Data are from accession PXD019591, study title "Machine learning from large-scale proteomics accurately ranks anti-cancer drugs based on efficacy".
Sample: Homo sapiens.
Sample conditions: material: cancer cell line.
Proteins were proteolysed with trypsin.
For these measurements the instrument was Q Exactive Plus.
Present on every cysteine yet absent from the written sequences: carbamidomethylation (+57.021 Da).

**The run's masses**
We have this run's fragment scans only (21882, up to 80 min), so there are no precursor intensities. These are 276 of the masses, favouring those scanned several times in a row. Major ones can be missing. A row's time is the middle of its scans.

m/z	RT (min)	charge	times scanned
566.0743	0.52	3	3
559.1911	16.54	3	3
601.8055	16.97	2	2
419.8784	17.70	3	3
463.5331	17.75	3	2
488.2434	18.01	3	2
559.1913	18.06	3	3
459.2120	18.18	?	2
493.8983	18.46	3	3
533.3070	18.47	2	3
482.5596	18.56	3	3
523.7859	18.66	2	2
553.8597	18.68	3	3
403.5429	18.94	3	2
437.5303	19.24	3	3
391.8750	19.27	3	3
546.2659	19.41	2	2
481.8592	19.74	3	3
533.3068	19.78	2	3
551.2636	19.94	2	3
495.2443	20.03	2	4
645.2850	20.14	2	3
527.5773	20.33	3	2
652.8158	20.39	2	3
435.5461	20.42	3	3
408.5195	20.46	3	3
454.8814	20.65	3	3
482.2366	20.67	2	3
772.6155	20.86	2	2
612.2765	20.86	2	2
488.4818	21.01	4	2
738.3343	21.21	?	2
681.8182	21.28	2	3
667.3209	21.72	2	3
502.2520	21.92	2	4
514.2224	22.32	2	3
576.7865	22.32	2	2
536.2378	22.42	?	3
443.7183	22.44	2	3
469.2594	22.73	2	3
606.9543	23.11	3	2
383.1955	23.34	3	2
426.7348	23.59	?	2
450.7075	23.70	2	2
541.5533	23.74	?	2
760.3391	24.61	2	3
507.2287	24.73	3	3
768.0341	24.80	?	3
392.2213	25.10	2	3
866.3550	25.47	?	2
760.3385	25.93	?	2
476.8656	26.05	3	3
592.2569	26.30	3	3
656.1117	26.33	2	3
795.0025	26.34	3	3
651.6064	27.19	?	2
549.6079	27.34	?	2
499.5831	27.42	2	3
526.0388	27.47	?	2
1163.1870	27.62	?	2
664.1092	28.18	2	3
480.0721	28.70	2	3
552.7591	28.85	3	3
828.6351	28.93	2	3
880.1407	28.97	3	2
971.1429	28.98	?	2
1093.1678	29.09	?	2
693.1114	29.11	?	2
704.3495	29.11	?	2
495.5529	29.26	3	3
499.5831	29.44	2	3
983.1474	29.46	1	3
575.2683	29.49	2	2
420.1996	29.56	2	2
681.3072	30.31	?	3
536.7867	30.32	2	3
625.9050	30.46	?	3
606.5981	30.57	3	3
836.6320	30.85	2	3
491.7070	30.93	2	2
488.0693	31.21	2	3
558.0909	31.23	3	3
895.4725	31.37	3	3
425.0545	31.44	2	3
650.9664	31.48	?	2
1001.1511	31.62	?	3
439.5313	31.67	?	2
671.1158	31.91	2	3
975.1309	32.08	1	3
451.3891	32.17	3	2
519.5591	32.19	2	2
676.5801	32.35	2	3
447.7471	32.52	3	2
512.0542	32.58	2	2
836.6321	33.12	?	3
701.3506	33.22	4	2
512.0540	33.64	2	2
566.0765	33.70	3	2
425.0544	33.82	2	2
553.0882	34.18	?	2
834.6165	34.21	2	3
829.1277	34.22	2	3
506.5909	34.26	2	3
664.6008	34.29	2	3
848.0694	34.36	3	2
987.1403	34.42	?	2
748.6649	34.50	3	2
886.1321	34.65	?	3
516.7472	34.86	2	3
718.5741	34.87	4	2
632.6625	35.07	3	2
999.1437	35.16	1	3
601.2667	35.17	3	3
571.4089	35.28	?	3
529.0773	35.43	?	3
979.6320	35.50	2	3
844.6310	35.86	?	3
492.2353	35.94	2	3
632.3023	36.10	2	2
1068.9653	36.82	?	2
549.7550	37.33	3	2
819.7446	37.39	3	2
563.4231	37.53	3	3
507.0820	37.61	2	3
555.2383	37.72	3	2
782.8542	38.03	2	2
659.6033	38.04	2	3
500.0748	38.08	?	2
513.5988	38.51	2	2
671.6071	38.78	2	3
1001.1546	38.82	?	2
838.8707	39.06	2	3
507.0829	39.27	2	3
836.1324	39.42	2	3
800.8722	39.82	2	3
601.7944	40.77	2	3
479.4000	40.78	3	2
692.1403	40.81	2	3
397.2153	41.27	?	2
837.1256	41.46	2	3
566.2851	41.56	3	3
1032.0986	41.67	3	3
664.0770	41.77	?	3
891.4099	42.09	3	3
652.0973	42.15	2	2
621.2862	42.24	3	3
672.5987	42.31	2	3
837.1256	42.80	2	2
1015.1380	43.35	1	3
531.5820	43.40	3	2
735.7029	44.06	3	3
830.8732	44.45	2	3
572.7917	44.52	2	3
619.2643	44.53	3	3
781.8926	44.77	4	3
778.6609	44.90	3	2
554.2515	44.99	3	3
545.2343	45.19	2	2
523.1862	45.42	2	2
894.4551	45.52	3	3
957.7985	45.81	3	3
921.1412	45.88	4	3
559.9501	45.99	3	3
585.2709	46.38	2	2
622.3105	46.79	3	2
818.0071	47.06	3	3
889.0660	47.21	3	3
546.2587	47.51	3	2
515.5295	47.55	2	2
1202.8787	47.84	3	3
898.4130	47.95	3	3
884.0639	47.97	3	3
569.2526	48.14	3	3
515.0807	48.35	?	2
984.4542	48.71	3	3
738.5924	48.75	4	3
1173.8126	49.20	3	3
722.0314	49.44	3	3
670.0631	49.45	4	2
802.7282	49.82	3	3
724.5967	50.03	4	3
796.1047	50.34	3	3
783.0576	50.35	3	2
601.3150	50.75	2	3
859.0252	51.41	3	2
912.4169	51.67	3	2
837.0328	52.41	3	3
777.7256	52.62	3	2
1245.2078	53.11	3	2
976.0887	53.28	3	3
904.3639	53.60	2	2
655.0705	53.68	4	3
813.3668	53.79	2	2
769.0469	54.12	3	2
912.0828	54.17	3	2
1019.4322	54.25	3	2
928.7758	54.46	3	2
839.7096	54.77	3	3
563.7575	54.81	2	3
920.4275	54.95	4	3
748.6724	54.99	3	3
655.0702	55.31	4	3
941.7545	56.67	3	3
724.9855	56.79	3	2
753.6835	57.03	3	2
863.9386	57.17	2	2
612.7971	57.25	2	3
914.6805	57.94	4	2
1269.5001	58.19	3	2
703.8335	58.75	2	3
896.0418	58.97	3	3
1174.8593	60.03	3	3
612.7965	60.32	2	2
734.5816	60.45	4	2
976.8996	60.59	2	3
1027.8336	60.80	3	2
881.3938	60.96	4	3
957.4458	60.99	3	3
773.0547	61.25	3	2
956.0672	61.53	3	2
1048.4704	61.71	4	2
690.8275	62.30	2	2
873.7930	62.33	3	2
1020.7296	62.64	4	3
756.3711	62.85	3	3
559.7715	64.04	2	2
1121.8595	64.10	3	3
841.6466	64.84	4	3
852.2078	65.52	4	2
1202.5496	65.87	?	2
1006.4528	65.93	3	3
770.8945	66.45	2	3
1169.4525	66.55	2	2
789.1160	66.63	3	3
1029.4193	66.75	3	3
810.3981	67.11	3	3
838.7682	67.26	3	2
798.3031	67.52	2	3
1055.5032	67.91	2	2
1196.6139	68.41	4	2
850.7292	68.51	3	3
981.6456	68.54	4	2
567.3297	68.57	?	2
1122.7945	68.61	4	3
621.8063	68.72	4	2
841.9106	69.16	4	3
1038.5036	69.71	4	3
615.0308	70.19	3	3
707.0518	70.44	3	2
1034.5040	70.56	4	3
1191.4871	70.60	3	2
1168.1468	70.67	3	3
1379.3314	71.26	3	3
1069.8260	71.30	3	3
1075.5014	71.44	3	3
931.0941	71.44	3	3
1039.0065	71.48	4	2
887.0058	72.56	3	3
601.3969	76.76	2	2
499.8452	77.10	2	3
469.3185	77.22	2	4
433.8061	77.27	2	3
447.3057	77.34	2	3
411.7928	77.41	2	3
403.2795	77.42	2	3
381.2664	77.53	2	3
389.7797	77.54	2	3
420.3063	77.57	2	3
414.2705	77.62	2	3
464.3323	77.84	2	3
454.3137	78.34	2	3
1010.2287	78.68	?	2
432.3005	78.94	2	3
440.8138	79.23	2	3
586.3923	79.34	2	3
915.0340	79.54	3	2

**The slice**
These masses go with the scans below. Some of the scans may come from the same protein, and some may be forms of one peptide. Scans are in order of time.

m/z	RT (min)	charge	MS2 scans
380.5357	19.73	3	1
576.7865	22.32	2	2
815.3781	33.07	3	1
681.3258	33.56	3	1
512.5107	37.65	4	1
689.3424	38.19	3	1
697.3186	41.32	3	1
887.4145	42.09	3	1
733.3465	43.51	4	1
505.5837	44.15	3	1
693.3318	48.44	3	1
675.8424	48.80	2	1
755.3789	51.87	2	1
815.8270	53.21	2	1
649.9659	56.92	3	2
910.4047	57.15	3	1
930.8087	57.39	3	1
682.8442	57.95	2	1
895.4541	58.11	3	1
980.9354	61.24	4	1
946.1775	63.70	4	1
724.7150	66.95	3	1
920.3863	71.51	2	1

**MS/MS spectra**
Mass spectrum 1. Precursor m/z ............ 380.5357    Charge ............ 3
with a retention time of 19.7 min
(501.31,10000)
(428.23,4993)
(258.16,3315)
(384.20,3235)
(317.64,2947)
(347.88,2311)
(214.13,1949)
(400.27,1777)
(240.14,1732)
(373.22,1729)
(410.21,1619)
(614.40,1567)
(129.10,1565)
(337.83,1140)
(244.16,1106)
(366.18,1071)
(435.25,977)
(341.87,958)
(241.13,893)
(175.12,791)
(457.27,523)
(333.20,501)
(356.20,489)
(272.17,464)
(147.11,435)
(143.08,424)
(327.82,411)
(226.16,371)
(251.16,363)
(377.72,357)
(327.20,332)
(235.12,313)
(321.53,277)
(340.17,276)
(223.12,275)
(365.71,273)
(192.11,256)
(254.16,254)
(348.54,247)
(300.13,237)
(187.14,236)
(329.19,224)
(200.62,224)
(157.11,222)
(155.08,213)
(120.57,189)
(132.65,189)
Interpretation: RTS(ph)TLTRPK (tentative, 60%); else RTST(ph)LTRPK (doubtful, 30%); else RT(ph)STLTRPK (doubtful, 5%)
The site of the modification is ambiguous.
Protein: SH3 and PX domain-containing protein 2A (SH3PXD2A, Q5TCZ1)
Fragment assignments, assuming the first: y1-H2O at 129.10, y1 at 147.11, y2-H2O at 226.16, b2-H2O at 240.14, b2-NH3 at 241.13, y2 at 244.16, y4^2 at 251.16, int. RP at 254.16, b2 at 258.16, p-H3PO4^3 at 347.88, b4-H3PO4 at 428.23, y4 at 501.31, y5 at 614.40

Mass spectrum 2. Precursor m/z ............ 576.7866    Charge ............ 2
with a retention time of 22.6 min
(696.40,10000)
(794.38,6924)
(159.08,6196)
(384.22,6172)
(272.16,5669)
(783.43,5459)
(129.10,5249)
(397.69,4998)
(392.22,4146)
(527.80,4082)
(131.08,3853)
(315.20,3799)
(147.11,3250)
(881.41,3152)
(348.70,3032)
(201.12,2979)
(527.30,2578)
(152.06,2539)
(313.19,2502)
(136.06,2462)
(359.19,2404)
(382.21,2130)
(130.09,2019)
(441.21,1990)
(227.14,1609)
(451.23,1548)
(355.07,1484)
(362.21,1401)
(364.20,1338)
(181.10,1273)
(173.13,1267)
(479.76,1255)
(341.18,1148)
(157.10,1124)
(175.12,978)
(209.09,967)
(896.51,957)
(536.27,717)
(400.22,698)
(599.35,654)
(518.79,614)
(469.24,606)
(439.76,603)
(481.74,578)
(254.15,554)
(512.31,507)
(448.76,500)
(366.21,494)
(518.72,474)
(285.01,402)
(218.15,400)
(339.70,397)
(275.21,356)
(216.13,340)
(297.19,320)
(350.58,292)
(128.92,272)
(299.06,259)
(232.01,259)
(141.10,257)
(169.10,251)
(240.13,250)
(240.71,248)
Interpretation: SALSPSKS(ph)PAK (confident, 99%)
Protein: E3 SUMO-protein ligase RanBP2 (RANBP2, P49792) (or a close relative)
Fragment assignments: y1-H2O at 129.10, y1-NH3 at 130.09, a2 at 131.08, int. PA-CO at 141.10, y1 at 147.11, b2 at 159.08, int. PA at 169.10, y2-NH3 at 201.12, int. SK at 216.13, y2 at 218.15, b3-H2O at 254.15, b3 at 272.16, y3-H2O at 297.19, int. PSK at 313.19, y3 at 315.20, b4-H2O at 341.18, y7-H3PO4^2 at 348.70, b4 at 359.19, y4-H3PO4 at 384.22, y8-H3PO4^2 at 392.22, y7^2 at 397.69, int. SPSK at 400.22, y8^2 at 441.21, y9-H3PO4^2 at 448.76, y5-H3PO4 at 512.31, p-H3PO4^2 at 527.80, y6-H3PO4 at 599.35, y7-H3PO4 at 696.40, y8-H3PO4 at 783.43, y7 at 794.38, y8 at 881.41, y9-H3PO4 at 896.51

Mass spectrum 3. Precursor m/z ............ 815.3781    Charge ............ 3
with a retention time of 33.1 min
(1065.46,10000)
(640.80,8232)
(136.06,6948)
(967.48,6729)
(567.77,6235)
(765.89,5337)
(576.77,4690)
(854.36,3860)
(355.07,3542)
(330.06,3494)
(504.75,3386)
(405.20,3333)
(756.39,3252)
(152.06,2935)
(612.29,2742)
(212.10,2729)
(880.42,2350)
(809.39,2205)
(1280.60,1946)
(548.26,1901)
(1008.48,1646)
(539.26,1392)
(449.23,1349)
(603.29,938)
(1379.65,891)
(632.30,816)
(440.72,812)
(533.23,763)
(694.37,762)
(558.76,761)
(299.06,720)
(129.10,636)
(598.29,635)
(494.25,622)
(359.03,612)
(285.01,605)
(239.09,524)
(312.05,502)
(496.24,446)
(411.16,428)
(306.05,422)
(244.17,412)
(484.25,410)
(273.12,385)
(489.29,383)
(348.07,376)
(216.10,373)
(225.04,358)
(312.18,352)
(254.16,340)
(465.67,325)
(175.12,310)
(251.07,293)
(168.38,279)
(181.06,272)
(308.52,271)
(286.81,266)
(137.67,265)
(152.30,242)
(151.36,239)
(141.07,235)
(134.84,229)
Interpretation: REHASIDAQSGAGVPNPSTSAS(ph)PK (fairly confident, 85%); else REHASIDAQSGAGVPNPSTS(ph)ASPK (doubtful, 5%)
The site of the modification is ambiguous.
Protein: NAD-dependent protein deacetylase sirtuin-2 (SIRT2, Q8IXJ6)
Fragment assignments, assuming the first: y1-H2O at 129.10, int. PN at 212.10, int. QS at 216.10, y2 at 244.17, int. QSG at 273.12, b7^2 at 405.20, y3 at 411.16, b8^2 at 440.72, y10-H3PO4^2 at 484.25, b4 at 494.25, b9^2 at 504.75, y10^2 at 533.23, b10-H2O^2 at 539.26, b10^2 at 548.26, b11-H2O^2 at 567.77, b11^2 at 576.77, b12-H2O^2 at 603.29, b12^2 at 612.29, b13-NH3^2 at 632.30, b13^2 at 640.80, b6 at 694.37, y8-H3PO4 at 756.39, b7 at 809.39, y8 at 854.36, b8 at 880.42, y10-H3PO4 at 967.48, b9 at 1008.48, y10 at 1065.46, b13 at 1280.60, b14 at 1379.65

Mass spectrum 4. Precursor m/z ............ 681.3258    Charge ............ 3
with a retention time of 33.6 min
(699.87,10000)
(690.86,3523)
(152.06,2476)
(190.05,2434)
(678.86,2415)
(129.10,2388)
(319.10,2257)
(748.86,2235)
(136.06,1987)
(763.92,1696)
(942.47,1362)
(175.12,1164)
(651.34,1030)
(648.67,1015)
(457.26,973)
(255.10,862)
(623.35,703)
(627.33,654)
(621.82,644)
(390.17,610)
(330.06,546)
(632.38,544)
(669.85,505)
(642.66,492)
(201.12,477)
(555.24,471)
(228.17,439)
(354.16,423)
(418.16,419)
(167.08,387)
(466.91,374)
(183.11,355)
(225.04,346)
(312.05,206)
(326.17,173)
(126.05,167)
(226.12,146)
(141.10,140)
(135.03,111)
Interpretation: (ac)-M(ox)EVKPPPGRPQPDS(ph)GRR (fairly confident, 90%)
Protein: Heterogeneous nuclear ribonucleoprotein A3 (HNRNPA3, P51991)
Fragment assignments: y1 at 175.12, b1 at 190.05, int. PQ at 226.12, int. VK at 228.17, b2-CH4SO at 255.10, b2 at 319.10, b3-CH4SO at 354.16, a3 at 390.17, b3 at 418.16, y4-H3PO4 at 457.26, y4 at 555.24, p-H3PO4^3 at 648.67, y12-H3PO4^2 at 651.34, y13-H3PO4^2 at 699.87, y13^2 at 748.86, y14-H3PO4^2 at 763.92

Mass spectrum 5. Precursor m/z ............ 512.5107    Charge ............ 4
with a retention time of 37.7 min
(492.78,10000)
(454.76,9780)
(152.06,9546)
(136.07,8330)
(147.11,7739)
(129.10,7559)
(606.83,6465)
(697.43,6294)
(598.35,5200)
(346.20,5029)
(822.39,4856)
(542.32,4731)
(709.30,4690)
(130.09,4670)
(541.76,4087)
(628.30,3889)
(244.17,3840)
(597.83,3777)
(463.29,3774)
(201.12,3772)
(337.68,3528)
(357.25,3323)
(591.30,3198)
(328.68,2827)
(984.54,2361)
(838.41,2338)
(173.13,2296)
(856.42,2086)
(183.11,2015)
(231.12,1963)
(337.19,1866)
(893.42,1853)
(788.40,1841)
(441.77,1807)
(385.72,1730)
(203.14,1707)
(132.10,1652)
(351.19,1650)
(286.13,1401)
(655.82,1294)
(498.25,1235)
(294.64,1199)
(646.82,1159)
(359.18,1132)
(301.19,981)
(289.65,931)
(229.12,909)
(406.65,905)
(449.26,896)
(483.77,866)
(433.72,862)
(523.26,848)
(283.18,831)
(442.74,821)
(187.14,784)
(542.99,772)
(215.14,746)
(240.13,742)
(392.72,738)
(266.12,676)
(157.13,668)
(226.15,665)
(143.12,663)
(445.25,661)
Interpretation: EKHQTLEVSLSRDS(ph)PLK (leaning, 75%); else EKHQTLEVSLS(ph)RDSPLK (doubtful, 20%)
The site of the modification is ambiguous.
Protein: NFATC2-interacting protein (NFATC2IP, Q8NCF5)
Fragment assignments, assuming the first: y1-H2O at 129.10, y1-NH3 at 130.09, y1 at 147.11, b2-H2O at 240.13, y3 at 357.25, y7-H3PO4^2 at 392.72, b7^2 at 433.72, y8-H3PO4^2 at 449.26, y9-H3PO4^2 at 492.78, y8^2 at 498.25, b4 at 523.26, y9^2 at 541.76, y10^2 at 591.30, y11-H3PO4^2 at 606.83, y11^2 at 655.82, y9-H3PO4 at 984.54

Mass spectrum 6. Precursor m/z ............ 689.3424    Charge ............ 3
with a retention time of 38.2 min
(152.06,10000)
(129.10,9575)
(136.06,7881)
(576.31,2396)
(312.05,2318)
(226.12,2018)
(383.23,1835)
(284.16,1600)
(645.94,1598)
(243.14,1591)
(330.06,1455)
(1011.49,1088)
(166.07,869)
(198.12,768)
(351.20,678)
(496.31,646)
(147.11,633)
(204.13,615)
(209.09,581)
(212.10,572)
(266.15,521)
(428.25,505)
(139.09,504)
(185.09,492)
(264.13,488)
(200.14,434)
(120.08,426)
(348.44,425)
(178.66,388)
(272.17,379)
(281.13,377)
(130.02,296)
Interpretation: KNPSVVIKPEACS(ph)PQFGK (fairly confident, 85%)
Protein: ATR-interacting protein (ATRIP, Q8WXE1)
Fragment assignments: F immonium at 120.08, y1-H2O at 129.10, y1 at 147.11, y2 at 204.13, b2-NH3 at 226.12, b2 at 243.14, y3 at 351.20, y5 at 576.31

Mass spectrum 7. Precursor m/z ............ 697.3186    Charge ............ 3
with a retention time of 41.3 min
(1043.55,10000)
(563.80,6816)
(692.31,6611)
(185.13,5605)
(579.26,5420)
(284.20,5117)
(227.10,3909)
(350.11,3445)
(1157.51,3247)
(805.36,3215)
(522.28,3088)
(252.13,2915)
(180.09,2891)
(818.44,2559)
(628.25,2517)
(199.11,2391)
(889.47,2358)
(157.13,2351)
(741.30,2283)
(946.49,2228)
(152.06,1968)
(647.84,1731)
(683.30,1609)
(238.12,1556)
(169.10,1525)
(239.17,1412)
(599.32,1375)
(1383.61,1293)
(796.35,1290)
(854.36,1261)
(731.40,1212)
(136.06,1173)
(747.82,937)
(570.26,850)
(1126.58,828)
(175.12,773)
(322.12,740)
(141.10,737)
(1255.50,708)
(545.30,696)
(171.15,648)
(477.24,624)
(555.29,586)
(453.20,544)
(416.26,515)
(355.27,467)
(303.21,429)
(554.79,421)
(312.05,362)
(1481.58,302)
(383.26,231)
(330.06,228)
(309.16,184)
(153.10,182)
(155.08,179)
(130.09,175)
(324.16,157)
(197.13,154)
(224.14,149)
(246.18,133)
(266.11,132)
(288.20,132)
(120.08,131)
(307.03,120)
Interpretation: ALVVPEPEPDSDS(ph)NQERK (tentative, 55%); else ALVVPEPEPDS(ph)DSNQERK (doubtful, 35%)
The site of the modification is ambiguous.
Protein: E3 ubiquitin-protein ligase BRE1A (RNF20, Q5VTR2)
Fragment assignments, assuming the first: y1-NH3 at 130.09, a2 at 157.13, b2 at 185.13, b3 at 284.20, y2 at 303.21, int. PEP at 324.16, a4 at 355.27, b4 at 383.26, int. PEPE at 453.20, y10-H3PO4^2 at 579.26, y10^2 at 628.25, y12-H3PO4^2 at 692.31, y12^2 at 741.30, y14-H3PO4^2 at 805.36, y10-H3PO4 at 1157.51, y10 at 1255.50, y12-H3PO4 at 1383.61, y12 at 1481.58

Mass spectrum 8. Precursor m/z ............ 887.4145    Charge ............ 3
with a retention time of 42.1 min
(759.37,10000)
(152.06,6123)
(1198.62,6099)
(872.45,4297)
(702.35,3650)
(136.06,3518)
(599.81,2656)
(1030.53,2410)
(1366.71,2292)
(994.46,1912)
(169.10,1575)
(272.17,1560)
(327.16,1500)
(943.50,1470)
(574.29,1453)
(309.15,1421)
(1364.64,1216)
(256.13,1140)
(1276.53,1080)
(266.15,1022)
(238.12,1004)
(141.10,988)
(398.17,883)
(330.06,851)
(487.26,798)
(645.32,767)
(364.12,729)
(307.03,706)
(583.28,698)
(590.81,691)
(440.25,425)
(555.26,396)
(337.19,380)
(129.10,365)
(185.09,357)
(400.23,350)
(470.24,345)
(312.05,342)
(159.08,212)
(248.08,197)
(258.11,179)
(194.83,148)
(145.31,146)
Interpretation: (ac)-ASGS(ph)AGKPTGEAASPAPASAIGGASSQPR (leaning, 70%); else (ac)-ASGSAGKPTGEAAS(ph)PAPASAIGGASSQPR (doubtful, 10%); else (ac)-AS(ph)GSAGKPTGEAASPAPASAIGGASSQPR (doubtful, 10%); else (ac)-ASGSAGKPT(ph)GEAASPAPASAIGGASSQPR (doubtful, 10%)
The site of the modification is ambiguous.
Protein: Talin rod domain-containing protein 1 (TLNRD1, Q9H1K6)
Fragment assignments, assuming the first: int. PA-CO at 141.10, int. TG at 159.08, int. PA at 169.10, int. SP at 185.09, int. PTG-H2O at 238.12, int. PTG at 256.13, b3 at 258.11, int. PAP at 266.15, y2 at 272.17, int. PAPA at 337.19, b5-H3PO4 at 398.17, y3 at 400.23, int. PASAI at 440.25, y4-NH3 at 470.24, y4 at 487.26, b13-H3PO4^2 at 555.26, y5 at 574.29, b7-H3PO4 at 583.28, y13-H2O^2 at 590.81, y13^2 at 599.81, y6 at 645.32, y7 at 702.35, y8 at 759.37, y9 at 872.45, y10 at 943.50, y11 at 1030.53, y13 at 1198.62, b14-H2O at 1276.53, b16-H3PO4 at 1364.64, y15 at 1366.71

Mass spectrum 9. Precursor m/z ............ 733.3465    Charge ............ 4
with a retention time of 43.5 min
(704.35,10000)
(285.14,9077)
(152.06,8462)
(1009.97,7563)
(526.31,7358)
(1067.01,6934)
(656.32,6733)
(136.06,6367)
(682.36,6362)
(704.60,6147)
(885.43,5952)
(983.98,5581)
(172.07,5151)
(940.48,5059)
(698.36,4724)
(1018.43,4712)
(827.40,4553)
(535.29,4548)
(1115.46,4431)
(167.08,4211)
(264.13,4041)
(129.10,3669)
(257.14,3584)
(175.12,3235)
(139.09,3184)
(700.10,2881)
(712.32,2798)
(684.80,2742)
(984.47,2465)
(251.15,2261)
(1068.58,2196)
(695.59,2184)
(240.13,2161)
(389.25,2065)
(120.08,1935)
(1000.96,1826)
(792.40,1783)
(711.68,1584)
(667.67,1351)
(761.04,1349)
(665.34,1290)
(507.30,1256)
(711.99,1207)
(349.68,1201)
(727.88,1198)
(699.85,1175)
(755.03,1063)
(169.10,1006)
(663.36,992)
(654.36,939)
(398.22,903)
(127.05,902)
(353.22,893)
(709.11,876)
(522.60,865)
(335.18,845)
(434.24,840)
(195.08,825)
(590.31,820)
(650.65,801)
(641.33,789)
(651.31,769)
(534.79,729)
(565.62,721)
Interpretation: GNLLHFPSS(ph)QGEEEKEKLEGDHTIR (tentative, 60%); else GNLLHFPS(ph)SQGEEEKEKLEGDHTIR (tentative, 40%)
The site of the modification is ambiguous.
Protein: TP53-binding protein 1 (TP53BP1, Q12888)
Fragment assignments, assuming the first: F immonium at 120.08, b2 at 172.07, y1 at 175.12, y6^2 at 349.68, y3 at 389.25, int. LHF at 398.22, a5 at 507.30, y4 at 526.31, y9^2 at 534.79, b5 at 535.29, y10-H2O^2 at 590.31, y5 at 641.33, y11-H2O^2 at 654.36, y11^2 at 663.36, b6-NH3 at 665.34, b6 at 682.36, y6 at 698.36, y12^2 at 727.88, y13^2 at 792.40, y7 at 827.40, y15^2 at 885.43, y8 at 940.48, y17-H3PO4^2 at 983.98, y9 at 1068.58

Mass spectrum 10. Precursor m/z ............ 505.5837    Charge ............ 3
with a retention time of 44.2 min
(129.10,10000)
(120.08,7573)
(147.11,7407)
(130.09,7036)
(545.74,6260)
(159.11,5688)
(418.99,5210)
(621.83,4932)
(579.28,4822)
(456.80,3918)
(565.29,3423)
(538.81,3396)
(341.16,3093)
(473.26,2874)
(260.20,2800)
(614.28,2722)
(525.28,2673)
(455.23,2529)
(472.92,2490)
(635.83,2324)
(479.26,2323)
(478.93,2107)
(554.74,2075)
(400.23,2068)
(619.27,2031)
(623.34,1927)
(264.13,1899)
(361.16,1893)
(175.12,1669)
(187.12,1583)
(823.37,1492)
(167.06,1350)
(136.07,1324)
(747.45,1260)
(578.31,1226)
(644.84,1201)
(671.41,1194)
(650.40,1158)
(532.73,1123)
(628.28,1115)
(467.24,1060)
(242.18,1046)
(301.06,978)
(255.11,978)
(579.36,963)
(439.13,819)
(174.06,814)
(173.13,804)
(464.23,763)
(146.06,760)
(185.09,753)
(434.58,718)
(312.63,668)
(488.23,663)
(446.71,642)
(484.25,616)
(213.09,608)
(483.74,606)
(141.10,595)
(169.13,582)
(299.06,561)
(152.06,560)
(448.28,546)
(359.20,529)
Interpretation: DRS(ph)PSRLDTFLK (confident, 99%)
Protein: Centrosomal protein of 135 kDa (CEP135, Q66GS9)
Fragment assignments: F immonium at 120.08, y1-H2O at 129.10, y1-NH3 at 130.09, y1 at 147.11, int. PS at 185.09, y2-H2O at 242.18, b2-NH3 at 255.11, y2 at 260.20, b3-H3PO4 at 341.16, b3 at 439.13, b7^2 at 446.71, b8-H3PO4^2 at 455.23, y11^3 at 467.24, p-H3PO4^3 at 472.92, p-H3PO4^3 13C at 473.26, y9^2 at 538.81, b9-H2O^2 at 545.74, b9^2 at 554.74, b10-H3PO4^2 at 579.28, b10-H2O^2 at 619.27, y5 at 623.34, b10^2 at 628.28, b11-H3PO4^2 at 635.83

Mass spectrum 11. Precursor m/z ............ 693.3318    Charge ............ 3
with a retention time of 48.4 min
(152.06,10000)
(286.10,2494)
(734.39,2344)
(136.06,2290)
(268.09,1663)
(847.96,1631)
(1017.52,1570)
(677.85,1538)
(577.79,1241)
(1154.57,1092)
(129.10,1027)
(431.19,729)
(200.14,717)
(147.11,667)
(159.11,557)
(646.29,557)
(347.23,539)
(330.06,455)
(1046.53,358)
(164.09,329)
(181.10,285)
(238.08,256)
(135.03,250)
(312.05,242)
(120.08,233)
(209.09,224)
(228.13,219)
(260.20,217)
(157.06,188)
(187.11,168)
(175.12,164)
Interpretation: SS(ph)ENILTVHEQANVESLK (tentative, 60%); else S(ph)SENILTVHEQANVESLK (doubtful, 35%)
The site of the modification is ambiguous.
Protein: Deoxynucleotidyltransferase terminal-interacting protein 2 (DNTTIP2, Q5QJE6)
Fragment assignments, assuming the first: y1-H2O at 129.10, y1 at 147.11, b2-H3PO4 at 157.06, y2 at 260.20, b3-H3PO4 at 286.10, y3 at 347.23, y10^2 at 577.79, y12^2 at 677.85, y13^2 at 734.39, y15^2 at 847.96, y9 at 1017.52, y10 at 1154.57

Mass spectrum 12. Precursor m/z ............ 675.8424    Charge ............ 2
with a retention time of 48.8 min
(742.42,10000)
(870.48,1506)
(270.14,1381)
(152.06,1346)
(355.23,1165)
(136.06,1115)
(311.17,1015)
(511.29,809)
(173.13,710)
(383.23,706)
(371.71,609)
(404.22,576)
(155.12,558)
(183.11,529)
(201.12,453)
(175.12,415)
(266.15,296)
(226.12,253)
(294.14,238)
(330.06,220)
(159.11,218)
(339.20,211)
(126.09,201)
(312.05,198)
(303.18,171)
Interpretation: SLS(ph)LQPQLTQR (fairly confident, 85%); else S(ph)LSLQPQLTQR (doubtful, 10%)
The site of the modification is ambiguous.
Protein: Thromboxane A2 receptor (TBXA2R, P21731)
Fragment assignments, assuming the first: a2 at 173.13, y1 at 175.12, b2-H2O at 183.11, b2 at 201.12, int. QP at 226.12, b3-H3PO4 at 270.14, y2 at 303.18, int. LQP at 339.20, y6^2 at 371.71, b4-H3PO4 at 383.23, y3 at 404.22, b5-H3PO4 at 511.29, y6 at 742.42, y7 at 870.48

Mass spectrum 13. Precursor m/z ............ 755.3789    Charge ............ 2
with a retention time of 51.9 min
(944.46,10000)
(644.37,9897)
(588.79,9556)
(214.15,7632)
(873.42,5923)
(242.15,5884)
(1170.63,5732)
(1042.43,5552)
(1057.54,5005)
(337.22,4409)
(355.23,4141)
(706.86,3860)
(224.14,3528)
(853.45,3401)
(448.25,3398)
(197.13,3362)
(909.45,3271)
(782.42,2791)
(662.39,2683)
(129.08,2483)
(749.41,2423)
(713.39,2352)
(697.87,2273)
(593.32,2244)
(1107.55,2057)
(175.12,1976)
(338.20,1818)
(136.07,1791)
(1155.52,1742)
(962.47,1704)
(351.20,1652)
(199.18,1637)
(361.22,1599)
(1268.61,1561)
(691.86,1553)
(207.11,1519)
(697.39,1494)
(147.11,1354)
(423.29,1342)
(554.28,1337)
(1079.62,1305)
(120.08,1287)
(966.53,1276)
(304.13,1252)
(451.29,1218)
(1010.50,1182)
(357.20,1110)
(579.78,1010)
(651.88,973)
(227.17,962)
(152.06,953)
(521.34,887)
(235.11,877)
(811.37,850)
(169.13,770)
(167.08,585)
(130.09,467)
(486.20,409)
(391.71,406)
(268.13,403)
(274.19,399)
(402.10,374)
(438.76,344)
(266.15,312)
Interpretation: QILIACS(ph)PVSSVR (confident, 99%)
Protein: Deoxynucleotidyltransferase terminal-interacting protein 2 (DNTTIP2, Q5QJE6)
Fragment assignments: int. PV-CO at 169.13, y1 at 175.12, int. PV at 197.13, int. IL-CO at 199.18, a2 at 214.15, b2-H2O at 224.14, int. IL at 227.17, b2 at 242.15, y2 at 274.19, b3-H2O at 337.22, b3 at 355.23, y7-H3PO4^2 at 357.20, y3 at 361.22, y4 at 448.25, b4-NH3 at 451.29, y8^2 at 486.20, b5-H2O at 521.34, y6 at 644.37, y7-H3PO4 at 713.39, y7 at 811.37, y8-H3PO4 at 873.42, y9-H3PO4 at 944.46, y9 at 1042.43, y10-H3PO4 at 1057.54, y10 at 1155.52, y11-H3PO4 at 1170.63, y11 at 1268.61

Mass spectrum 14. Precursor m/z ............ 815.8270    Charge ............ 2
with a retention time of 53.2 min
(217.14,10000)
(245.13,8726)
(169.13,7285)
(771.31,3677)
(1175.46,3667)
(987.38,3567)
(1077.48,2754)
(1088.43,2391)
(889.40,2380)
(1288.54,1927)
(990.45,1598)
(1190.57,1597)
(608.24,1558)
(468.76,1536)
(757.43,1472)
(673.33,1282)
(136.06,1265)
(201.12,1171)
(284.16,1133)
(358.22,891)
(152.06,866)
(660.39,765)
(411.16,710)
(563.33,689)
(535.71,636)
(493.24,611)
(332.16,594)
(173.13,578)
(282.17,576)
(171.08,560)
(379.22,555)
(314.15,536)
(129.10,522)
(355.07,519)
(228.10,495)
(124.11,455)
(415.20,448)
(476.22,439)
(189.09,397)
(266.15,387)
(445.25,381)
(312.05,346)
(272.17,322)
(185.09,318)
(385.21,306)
Interpretation: LMLSTSEYS(ph)QS(ph)PK (fairly confident, 95%)
Protein: TP53-binding protein 1 (TP53BP1, Q12888)
Fragment assignments: y1-H2O at 129.10, int. ST-H2O at 171.08, int. LS-CO at 173.13, int. ST at 189.09, int. LS at 201.12, a2 at 217.14, b2 at 245.13, int. MLS-H2O at 314.15, int. MLS at 332.16, b3 at 358.22, y3 at 411.16, b4 at 445.25, y5-H3PO4 at 608.24, y6-H3PO4 at 771.31, y8-H3PO4 at 987.38, y9-H3PO4 at 1088.43, y10-H3PO4 at 1175.46, y11-H3PO4 at 1288.54

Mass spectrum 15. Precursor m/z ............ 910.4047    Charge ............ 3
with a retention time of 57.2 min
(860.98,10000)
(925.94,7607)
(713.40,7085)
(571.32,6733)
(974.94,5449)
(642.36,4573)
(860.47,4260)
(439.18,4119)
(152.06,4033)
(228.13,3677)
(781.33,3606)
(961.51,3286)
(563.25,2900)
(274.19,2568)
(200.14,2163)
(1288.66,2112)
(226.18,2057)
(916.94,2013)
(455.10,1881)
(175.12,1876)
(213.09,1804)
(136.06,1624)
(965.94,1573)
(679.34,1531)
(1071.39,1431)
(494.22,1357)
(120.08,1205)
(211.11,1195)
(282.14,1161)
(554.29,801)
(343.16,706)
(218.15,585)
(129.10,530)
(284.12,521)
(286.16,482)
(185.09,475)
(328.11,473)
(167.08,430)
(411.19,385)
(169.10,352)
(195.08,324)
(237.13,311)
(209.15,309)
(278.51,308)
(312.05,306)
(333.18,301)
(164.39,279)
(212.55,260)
Interpretation: NLDPDPEPPSPDS(ph)PTETFAAPAEVR (fairly confident, 85%); else NLDPDPEPPS(ph)PDSPTETFAAPAEVR (doubtful, 10%)
The site of the modification is ambiguous.
Protein: Spindlin interactor and repressor of chromatin-binding protein (SPINDOC, Q9BUA3)
Fragment assignments, assuming the first: F immonium at 120.08, int. PS-H2O at 167.08, int. AP at 169.10, y1 at 175.12, int. PS at 185.09, a2 at 200.14, b2-NH3 at 211.11, int. DP at 213.09, b2 at 228.13, y2 at 274.19, int. PPS at 282.14, y5^2 at 286.16, int. DPD at 328.11, b3 at 343.16, int. EPPS at 411.19, int. PDPE at 439.18, int. PPSPD at 494.22, y5-NH3 at 554.29, y5 at 571.32, y6 at 642.36, y13-H3PO4^2 at 679.34, y7 at 713.40, b7 at 781.33, y8 at 860.47, y18-H3PO4^2 at 925.94, y9 at 961.51, y18-H2O^2 at 965.94, y18^2 at 974.94

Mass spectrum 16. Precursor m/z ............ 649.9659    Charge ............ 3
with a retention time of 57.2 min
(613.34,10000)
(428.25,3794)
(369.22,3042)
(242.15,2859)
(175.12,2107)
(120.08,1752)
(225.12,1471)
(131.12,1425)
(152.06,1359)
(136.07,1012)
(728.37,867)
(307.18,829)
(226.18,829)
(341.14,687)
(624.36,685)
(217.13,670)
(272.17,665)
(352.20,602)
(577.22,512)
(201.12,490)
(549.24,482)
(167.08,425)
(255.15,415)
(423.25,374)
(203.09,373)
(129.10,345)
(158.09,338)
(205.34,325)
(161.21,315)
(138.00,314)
Interpretation: LQPSSS(ph)PENSLDPFPPR (tentative, 45%); else LQPSSSPENS(ph)LDPFPPR (doubtful, 20%); else LQPSS(ph)SPENSLDPFPPR (doubtful, 15%); else LQPS(ph)SSPENSLDPFPPR (doubtful, 5%)
The site of the modification is ambiguous.
Protein: Ataxin-2-like protein (ATXN2L, Q8WWM7)
Fragment assignments, assuming the first: F immonium at 120.08, y1-NH3 at 158.09, y1 at 175.12, int. SL at 201.12, b2-NH3 at 225.12, b2 at 242.15, y2-NH3 at 255.15, y2 at 272.17, y5^2 at 307.18, int. PEN at 341.14, y3-NH3 at 352.20, y3 at 369.22, y5 at 613.34, y6 at 728.37

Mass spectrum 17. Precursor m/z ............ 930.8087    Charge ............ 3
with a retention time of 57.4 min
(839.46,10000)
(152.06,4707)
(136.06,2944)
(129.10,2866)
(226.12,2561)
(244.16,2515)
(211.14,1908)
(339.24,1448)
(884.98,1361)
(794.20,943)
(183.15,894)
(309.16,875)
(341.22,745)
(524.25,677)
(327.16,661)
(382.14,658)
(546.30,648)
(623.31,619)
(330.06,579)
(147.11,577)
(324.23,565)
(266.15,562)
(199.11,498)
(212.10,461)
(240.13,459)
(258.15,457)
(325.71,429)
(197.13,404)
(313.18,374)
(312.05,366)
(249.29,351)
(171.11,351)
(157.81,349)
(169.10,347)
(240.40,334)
Interpretation: IST(ph)PQTNTVPIKPLIST(ph)PPVSSQPK (doubtful, 25%); else IST(ph)PQTNTVPIKPLIS(ph)TPPVSSQPK (doubtful, 25%); else IS(ph)TPQTNTVPIKPLIST(ph)PPVSSQPK (doubtful, 20%); else IS(ph)TPQTNTVPIKPLIS(ph)TPPVSSQPK (doubtful, 15%)
The site of the modification is ambiguous.
Protein: WW domain-containing adapter protein with coiled-coil (WAC, Q9BTA9)
Fragment assignments, assuming the first: y1-H2O at 129.10, y1 at 147.11, y2 at 244.16, int. PQT-H2O at 309.16, int. PLI at 324.23, int. PQT at 327.16, int. PIK at 339.24, b3 at 382.14, y8 at 839.46, y16^2 at 884.98

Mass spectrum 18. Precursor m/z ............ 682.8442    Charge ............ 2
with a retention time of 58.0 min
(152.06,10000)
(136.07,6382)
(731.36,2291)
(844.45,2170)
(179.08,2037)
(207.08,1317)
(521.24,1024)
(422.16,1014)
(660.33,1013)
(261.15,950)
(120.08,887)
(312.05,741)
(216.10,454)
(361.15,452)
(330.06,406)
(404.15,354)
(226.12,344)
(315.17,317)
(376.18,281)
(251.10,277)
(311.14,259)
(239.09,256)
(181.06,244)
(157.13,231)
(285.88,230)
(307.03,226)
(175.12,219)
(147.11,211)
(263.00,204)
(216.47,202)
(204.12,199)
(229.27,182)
Interpretation: (carb)-YSQVLANGLDNK (fairly confident, 85%)
Protein: Small ribosomal subunit protein uS13 (RPS18, P62269)
Fragment assignments: y1 at 147.11, a1 at 179.08, b1 at 207.08, y2 at 261.15, int. SQV at 315.17, y3 at 376.18, b3-H2O at 404.15, b3 at 422.16, b4 at 521.24, y6 at 660.33, y7 at 731.36, y8 at 844.45

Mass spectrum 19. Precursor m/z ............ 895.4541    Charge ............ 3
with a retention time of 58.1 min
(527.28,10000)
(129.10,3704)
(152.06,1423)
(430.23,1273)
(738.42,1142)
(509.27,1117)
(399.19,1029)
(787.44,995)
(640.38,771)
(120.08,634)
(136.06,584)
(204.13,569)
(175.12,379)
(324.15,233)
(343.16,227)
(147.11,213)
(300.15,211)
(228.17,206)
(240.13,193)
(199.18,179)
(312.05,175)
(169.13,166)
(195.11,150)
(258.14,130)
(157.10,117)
Interpretation: VKGEILLEEEKS(ph)TDFVFIPPEGK (tentative, 50%); else VKGEILLEEEKST(ph)DFVFIPPEGK (tentative, 40%)
The site of the modification is ambiguous.
Protein: Telomere-associated protein RIF1 (RIF1, Q5UIP0)
Fragment assignments, assuming the first: F immonium at 120.08, y1-H2O at 129.10, y1 at 147.11, int. PP at 195.11, y2 at 204.13, b2 at 228.17, int. EK-H2O at 240.13, int. EK at 258.14, int. GEI at 300.15, int. PPE at 324.15, y4 at 430.23, y5-H2O at 509.27, y5 at 527.28, y7 at 787.44

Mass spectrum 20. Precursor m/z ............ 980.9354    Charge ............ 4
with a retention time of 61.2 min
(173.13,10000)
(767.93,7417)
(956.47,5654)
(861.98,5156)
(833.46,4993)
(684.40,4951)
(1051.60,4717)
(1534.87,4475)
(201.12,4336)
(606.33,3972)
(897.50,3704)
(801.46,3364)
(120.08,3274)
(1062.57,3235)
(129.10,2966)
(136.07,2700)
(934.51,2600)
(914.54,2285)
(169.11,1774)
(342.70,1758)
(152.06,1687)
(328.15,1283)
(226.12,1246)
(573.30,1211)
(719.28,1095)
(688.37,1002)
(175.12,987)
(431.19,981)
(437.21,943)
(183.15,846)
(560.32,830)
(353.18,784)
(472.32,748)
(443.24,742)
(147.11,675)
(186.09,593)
Interpretation: TVSSDGCS(ph)T(ph)PSREEGGCSLASTPATTLHLLQLSGQR (doubtful, 10%); else TVSS(ph)DGCST(ph)PSREEGGCSLASTPATTLHLLQLSGQR (doubtful, 10%); else TVSSDGCST(ph)PS(ph)REEGGCSLASTPATTLHLLQLSGQR (doubtful, 10%); else TVS(ph)SDGCST(ph)PSREEGGCSLASTPATTLHLLQLSGQR (doubtful, 10%)
The site of the modification is ambiguous.
Protein: TP53-binding protein 1 (TP53BP1, Q12888), if the peptide is right
Fragment assignments, assuming the first: a2 at 173.13, y1 at 175.12, int. GQ at 186.09, b2 at 201.12, y5 at 560.32, y6 at 688.37, y14^2 at 767.93, y7 at 801.46, y16^2 at 861.98, y17^2 at 897.50, y8 at 914.54, y9 at 1051.60, y14 at 1534.87

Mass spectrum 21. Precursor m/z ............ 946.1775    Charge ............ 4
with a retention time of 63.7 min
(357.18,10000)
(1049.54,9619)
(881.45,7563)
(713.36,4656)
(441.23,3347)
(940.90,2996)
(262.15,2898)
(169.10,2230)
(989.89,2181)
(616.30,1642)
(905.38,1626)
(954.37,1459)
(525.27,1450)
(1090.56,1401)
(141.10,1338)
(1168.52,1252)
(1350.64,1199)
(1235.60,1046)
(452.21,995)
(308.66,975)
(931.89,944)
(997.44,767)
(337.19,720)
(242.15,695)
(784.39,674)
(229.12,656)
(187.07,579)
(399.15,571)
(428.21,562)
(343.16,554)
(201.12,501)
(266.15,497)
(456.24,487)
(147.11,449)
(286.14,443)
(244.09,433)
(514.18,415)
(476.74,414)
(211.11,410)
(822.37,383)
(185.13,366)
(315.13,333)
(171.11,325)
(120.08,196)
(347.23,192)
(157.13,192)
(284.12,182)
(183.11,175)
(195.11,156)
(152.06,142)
Interpretation: APEGDDFLS(ph)LHAESDGEGALQVDLGEPAPAPPAADSR (tentative, 45%); else APEGDDFLSLHAES(ph)DGEGALQVDLGEPAPAPPAADSR (tentative, 45%)
The site of the modification is ambiguous.
Protein: Splicing factor, arginine/serine-rich 19 (SCAF1, Q9H7N4)
Fragment assignments, assuming the first: F immonium at 120.08, a2 at 141.10, int. AL-CO at 157.13, b2 at 169.10, int. LG at 171.11, int. AL at 185.13, int. EG at 187.07, int. PP at 195.11, int. DL-CO at 201.12, int. DL at 229.12, int. LQ at 242.15, int. GEG at 244.09, y2 at 262.15, int. PAP at 266.15, int. PEG at 284.12, int. DLG at 286.14, y6^2 at 308.66, int. GEGA at 315.13, int. PAPA at 337.19, int. QVD at 343.16, y7^2 at 357.18, int. PEGD at 399.15, y9^2 at 441.23, int. PPAAD at 452.21, int. LQVD at 456.24, y10^2 at 476.74, int. PEGDD at 514.18, y11^2 at 525.27, y6 at 616.30, y7 at 713.36, y8 at 784.39, y9 at 881.45, b18-H3PO4^2 at 905.38, b19-H3PO4^2 at 940.90, b18^2 at 954.37, b19^2 at 989.89, b20-H3PO4^2 at 997.44, y11 at 1049.54, b23-H3PO4^2 at 1168.52, y13 at 1235.60

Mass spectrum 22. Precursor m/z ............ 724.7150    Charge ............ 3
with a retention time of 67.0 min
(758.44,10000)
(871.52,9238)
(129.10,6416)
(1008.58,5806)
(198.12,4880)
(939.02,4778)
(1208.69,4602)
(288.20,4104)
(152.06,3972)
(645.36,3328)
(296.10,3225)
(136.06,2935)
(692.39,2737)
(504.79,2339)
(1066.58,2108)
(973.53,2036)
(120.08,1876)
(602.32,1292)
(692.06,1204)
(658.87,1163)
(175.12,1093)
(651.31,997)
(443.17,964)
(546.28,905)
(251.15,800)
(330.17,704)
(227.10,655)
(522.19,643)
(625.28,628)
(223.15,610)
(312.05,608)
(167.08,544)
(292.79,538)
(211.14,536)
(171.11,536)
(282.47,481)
Interpretation: KS(ph)PESEILSLHLLVEELR (confident, 98%)
Protein: Microtubule-actin cross-linking factor 1, isoforms 6/7 (MACF1, O94854)
Fragment assignments: y1 at 175.12, b2-H3PO4 at 198.12, int. LH-CO at 223.15, int. PE at 227.10, int. LH at 251.15, y2 at 288.20, b2 at 296.10, int. SEI at 330.17, int. PESE at 443.17, y8^2 at 504.79, b4 at 522.19, y4 at 546.28, b11-H3PO4^2 at 602.32, y5 at 645.36, b11^2 at 651.31, b12-H3PO4^2 at 658.87, p-H3PO4^3 at 692.06, p-H3PO4^3 13C at 692.39, y6 at 758.44, y7 at 871.52, y16^2 at 939.02, y17-H3PO4^2 at 973.53, y8 at 1008.58, b10-H3PO4 at 1066.58, y10 at 1208.69

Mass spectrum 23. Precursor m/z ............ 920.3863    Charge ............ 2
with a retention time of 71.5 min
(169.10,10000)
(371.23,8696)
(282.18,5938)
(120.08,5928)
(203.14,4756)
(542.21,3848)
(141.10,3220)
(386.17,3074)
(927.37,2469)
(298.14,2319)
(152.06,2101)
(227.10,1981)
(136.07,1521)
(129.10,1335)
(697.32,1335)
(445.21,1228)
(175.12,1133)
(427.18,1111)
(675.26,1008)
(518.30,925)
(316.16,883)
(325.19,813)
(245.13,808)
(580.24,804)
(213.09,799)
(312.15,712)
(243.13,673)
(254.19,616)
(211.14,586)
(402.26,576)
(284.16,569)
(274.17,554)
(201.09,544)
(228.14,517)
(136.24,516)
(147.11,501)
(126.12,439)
Interpretation: no confident match

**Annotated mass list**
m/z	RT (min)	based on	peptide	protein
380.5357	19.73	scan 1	RTS(ph)TLTRPK (site uncertain)	SH3PXD2A
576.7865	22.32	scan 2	SALSPSKS(ph)PAK	RANBP2 (or a close relative)
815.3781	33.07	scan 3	REHASIDAQSGAGVPNPSTSAS(ph)PK (site uncertain)	SIRT2
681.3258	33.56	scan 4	(ac)-M(ox)EVKPPPGRPQPDS(ph)GRR	HNRNPA3
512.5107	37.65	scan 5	EKHQTLEVSLSRDS(ph)PLK (site uncertain)	NFATC2IP
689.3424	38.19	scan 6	KNPSVVIKPEACS(ph)PQFGK	ATRIP
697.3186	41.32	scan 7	ALVVPEPEPDSDS(ph)NQERK (site uncertain)	RNF20
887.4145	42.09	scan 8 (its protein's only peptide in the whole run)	(ac)-ASGS(ph)AGKPTGEAASPAPASAIGGASSQPR (site uncertain)	TLNRD1 (rests on one peptide)
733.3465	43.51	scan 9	GNLLHFPSS(ph)QGEEEKEKLEGDHTIR (site uncertain)	TP53BP1
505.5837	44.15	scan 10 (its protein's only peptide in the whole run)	DRS(ph)PSRLDTFLK	CEP135 (rests on one peptide)
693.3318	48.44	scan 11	SS(ph)ENILTVHEQANVESLK (site uncertain)	DNTTIP2
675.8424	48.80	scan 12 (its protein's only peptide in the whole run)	SLS(ph)LQPQLTQR (site uncertain)	TBXA2R (rests on one peptide)
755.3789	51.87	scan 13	QILIACS(ph)PVSSVR	DNTTIP2
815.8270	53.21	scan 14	LMLSTSEYS(ph)QS(ph)PK	TP53BP1
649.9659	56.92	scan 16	LQPSSS(ph)PENSLDPFPPR (site uncertain)	ATXN2L
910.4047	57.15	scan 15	NLDPDPEPPSPDS(ph)PTETFAAPAEVR (site uncertain)	SPINDOC
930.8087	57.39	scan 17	IST(ph)PQTNTVPIKPLIST(ph)PPVSSQPK (site uncertain)	WAC
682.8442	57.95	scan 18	(carb)-YSQVLANGLDNK	RPS18
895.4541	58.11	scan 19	VKGEILLEEEKS(ph)TDFVFIPPEGK (site uncertain)	RIF1
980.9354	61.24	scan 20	TVSSDGCS(ph)T(ph)PSREEGGCSLASTPATTLHLLQLSGQR (only a guess)	TP53BP1, if the peptide is right
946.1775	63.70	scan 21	APEGDDFLS(ph)LHAESDGEGALQVDLGEPAPAPPAADSR (site uncertain)	SCAF1
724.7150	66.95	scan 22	KS(ph)PESEILSLHLLVEELR	MACF1
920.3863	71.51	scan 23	no label	-

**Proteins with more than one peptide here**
- Scans 9 and 14: 2 peptides of TP53-binding protein 1 (TP53BP1, Q12888). These scans cover residues 515-527 and 1060-1084 of its 1972 residues. Scan 20 may belong here too.
- Scans 11 and 13: 2 peptides of Deoxynucleotidyltransferase terminal-interacting protein 2 (DNTTIP2, Q5QJE6). These scans cover residues 111-123 and 273-290 of its 756 residues.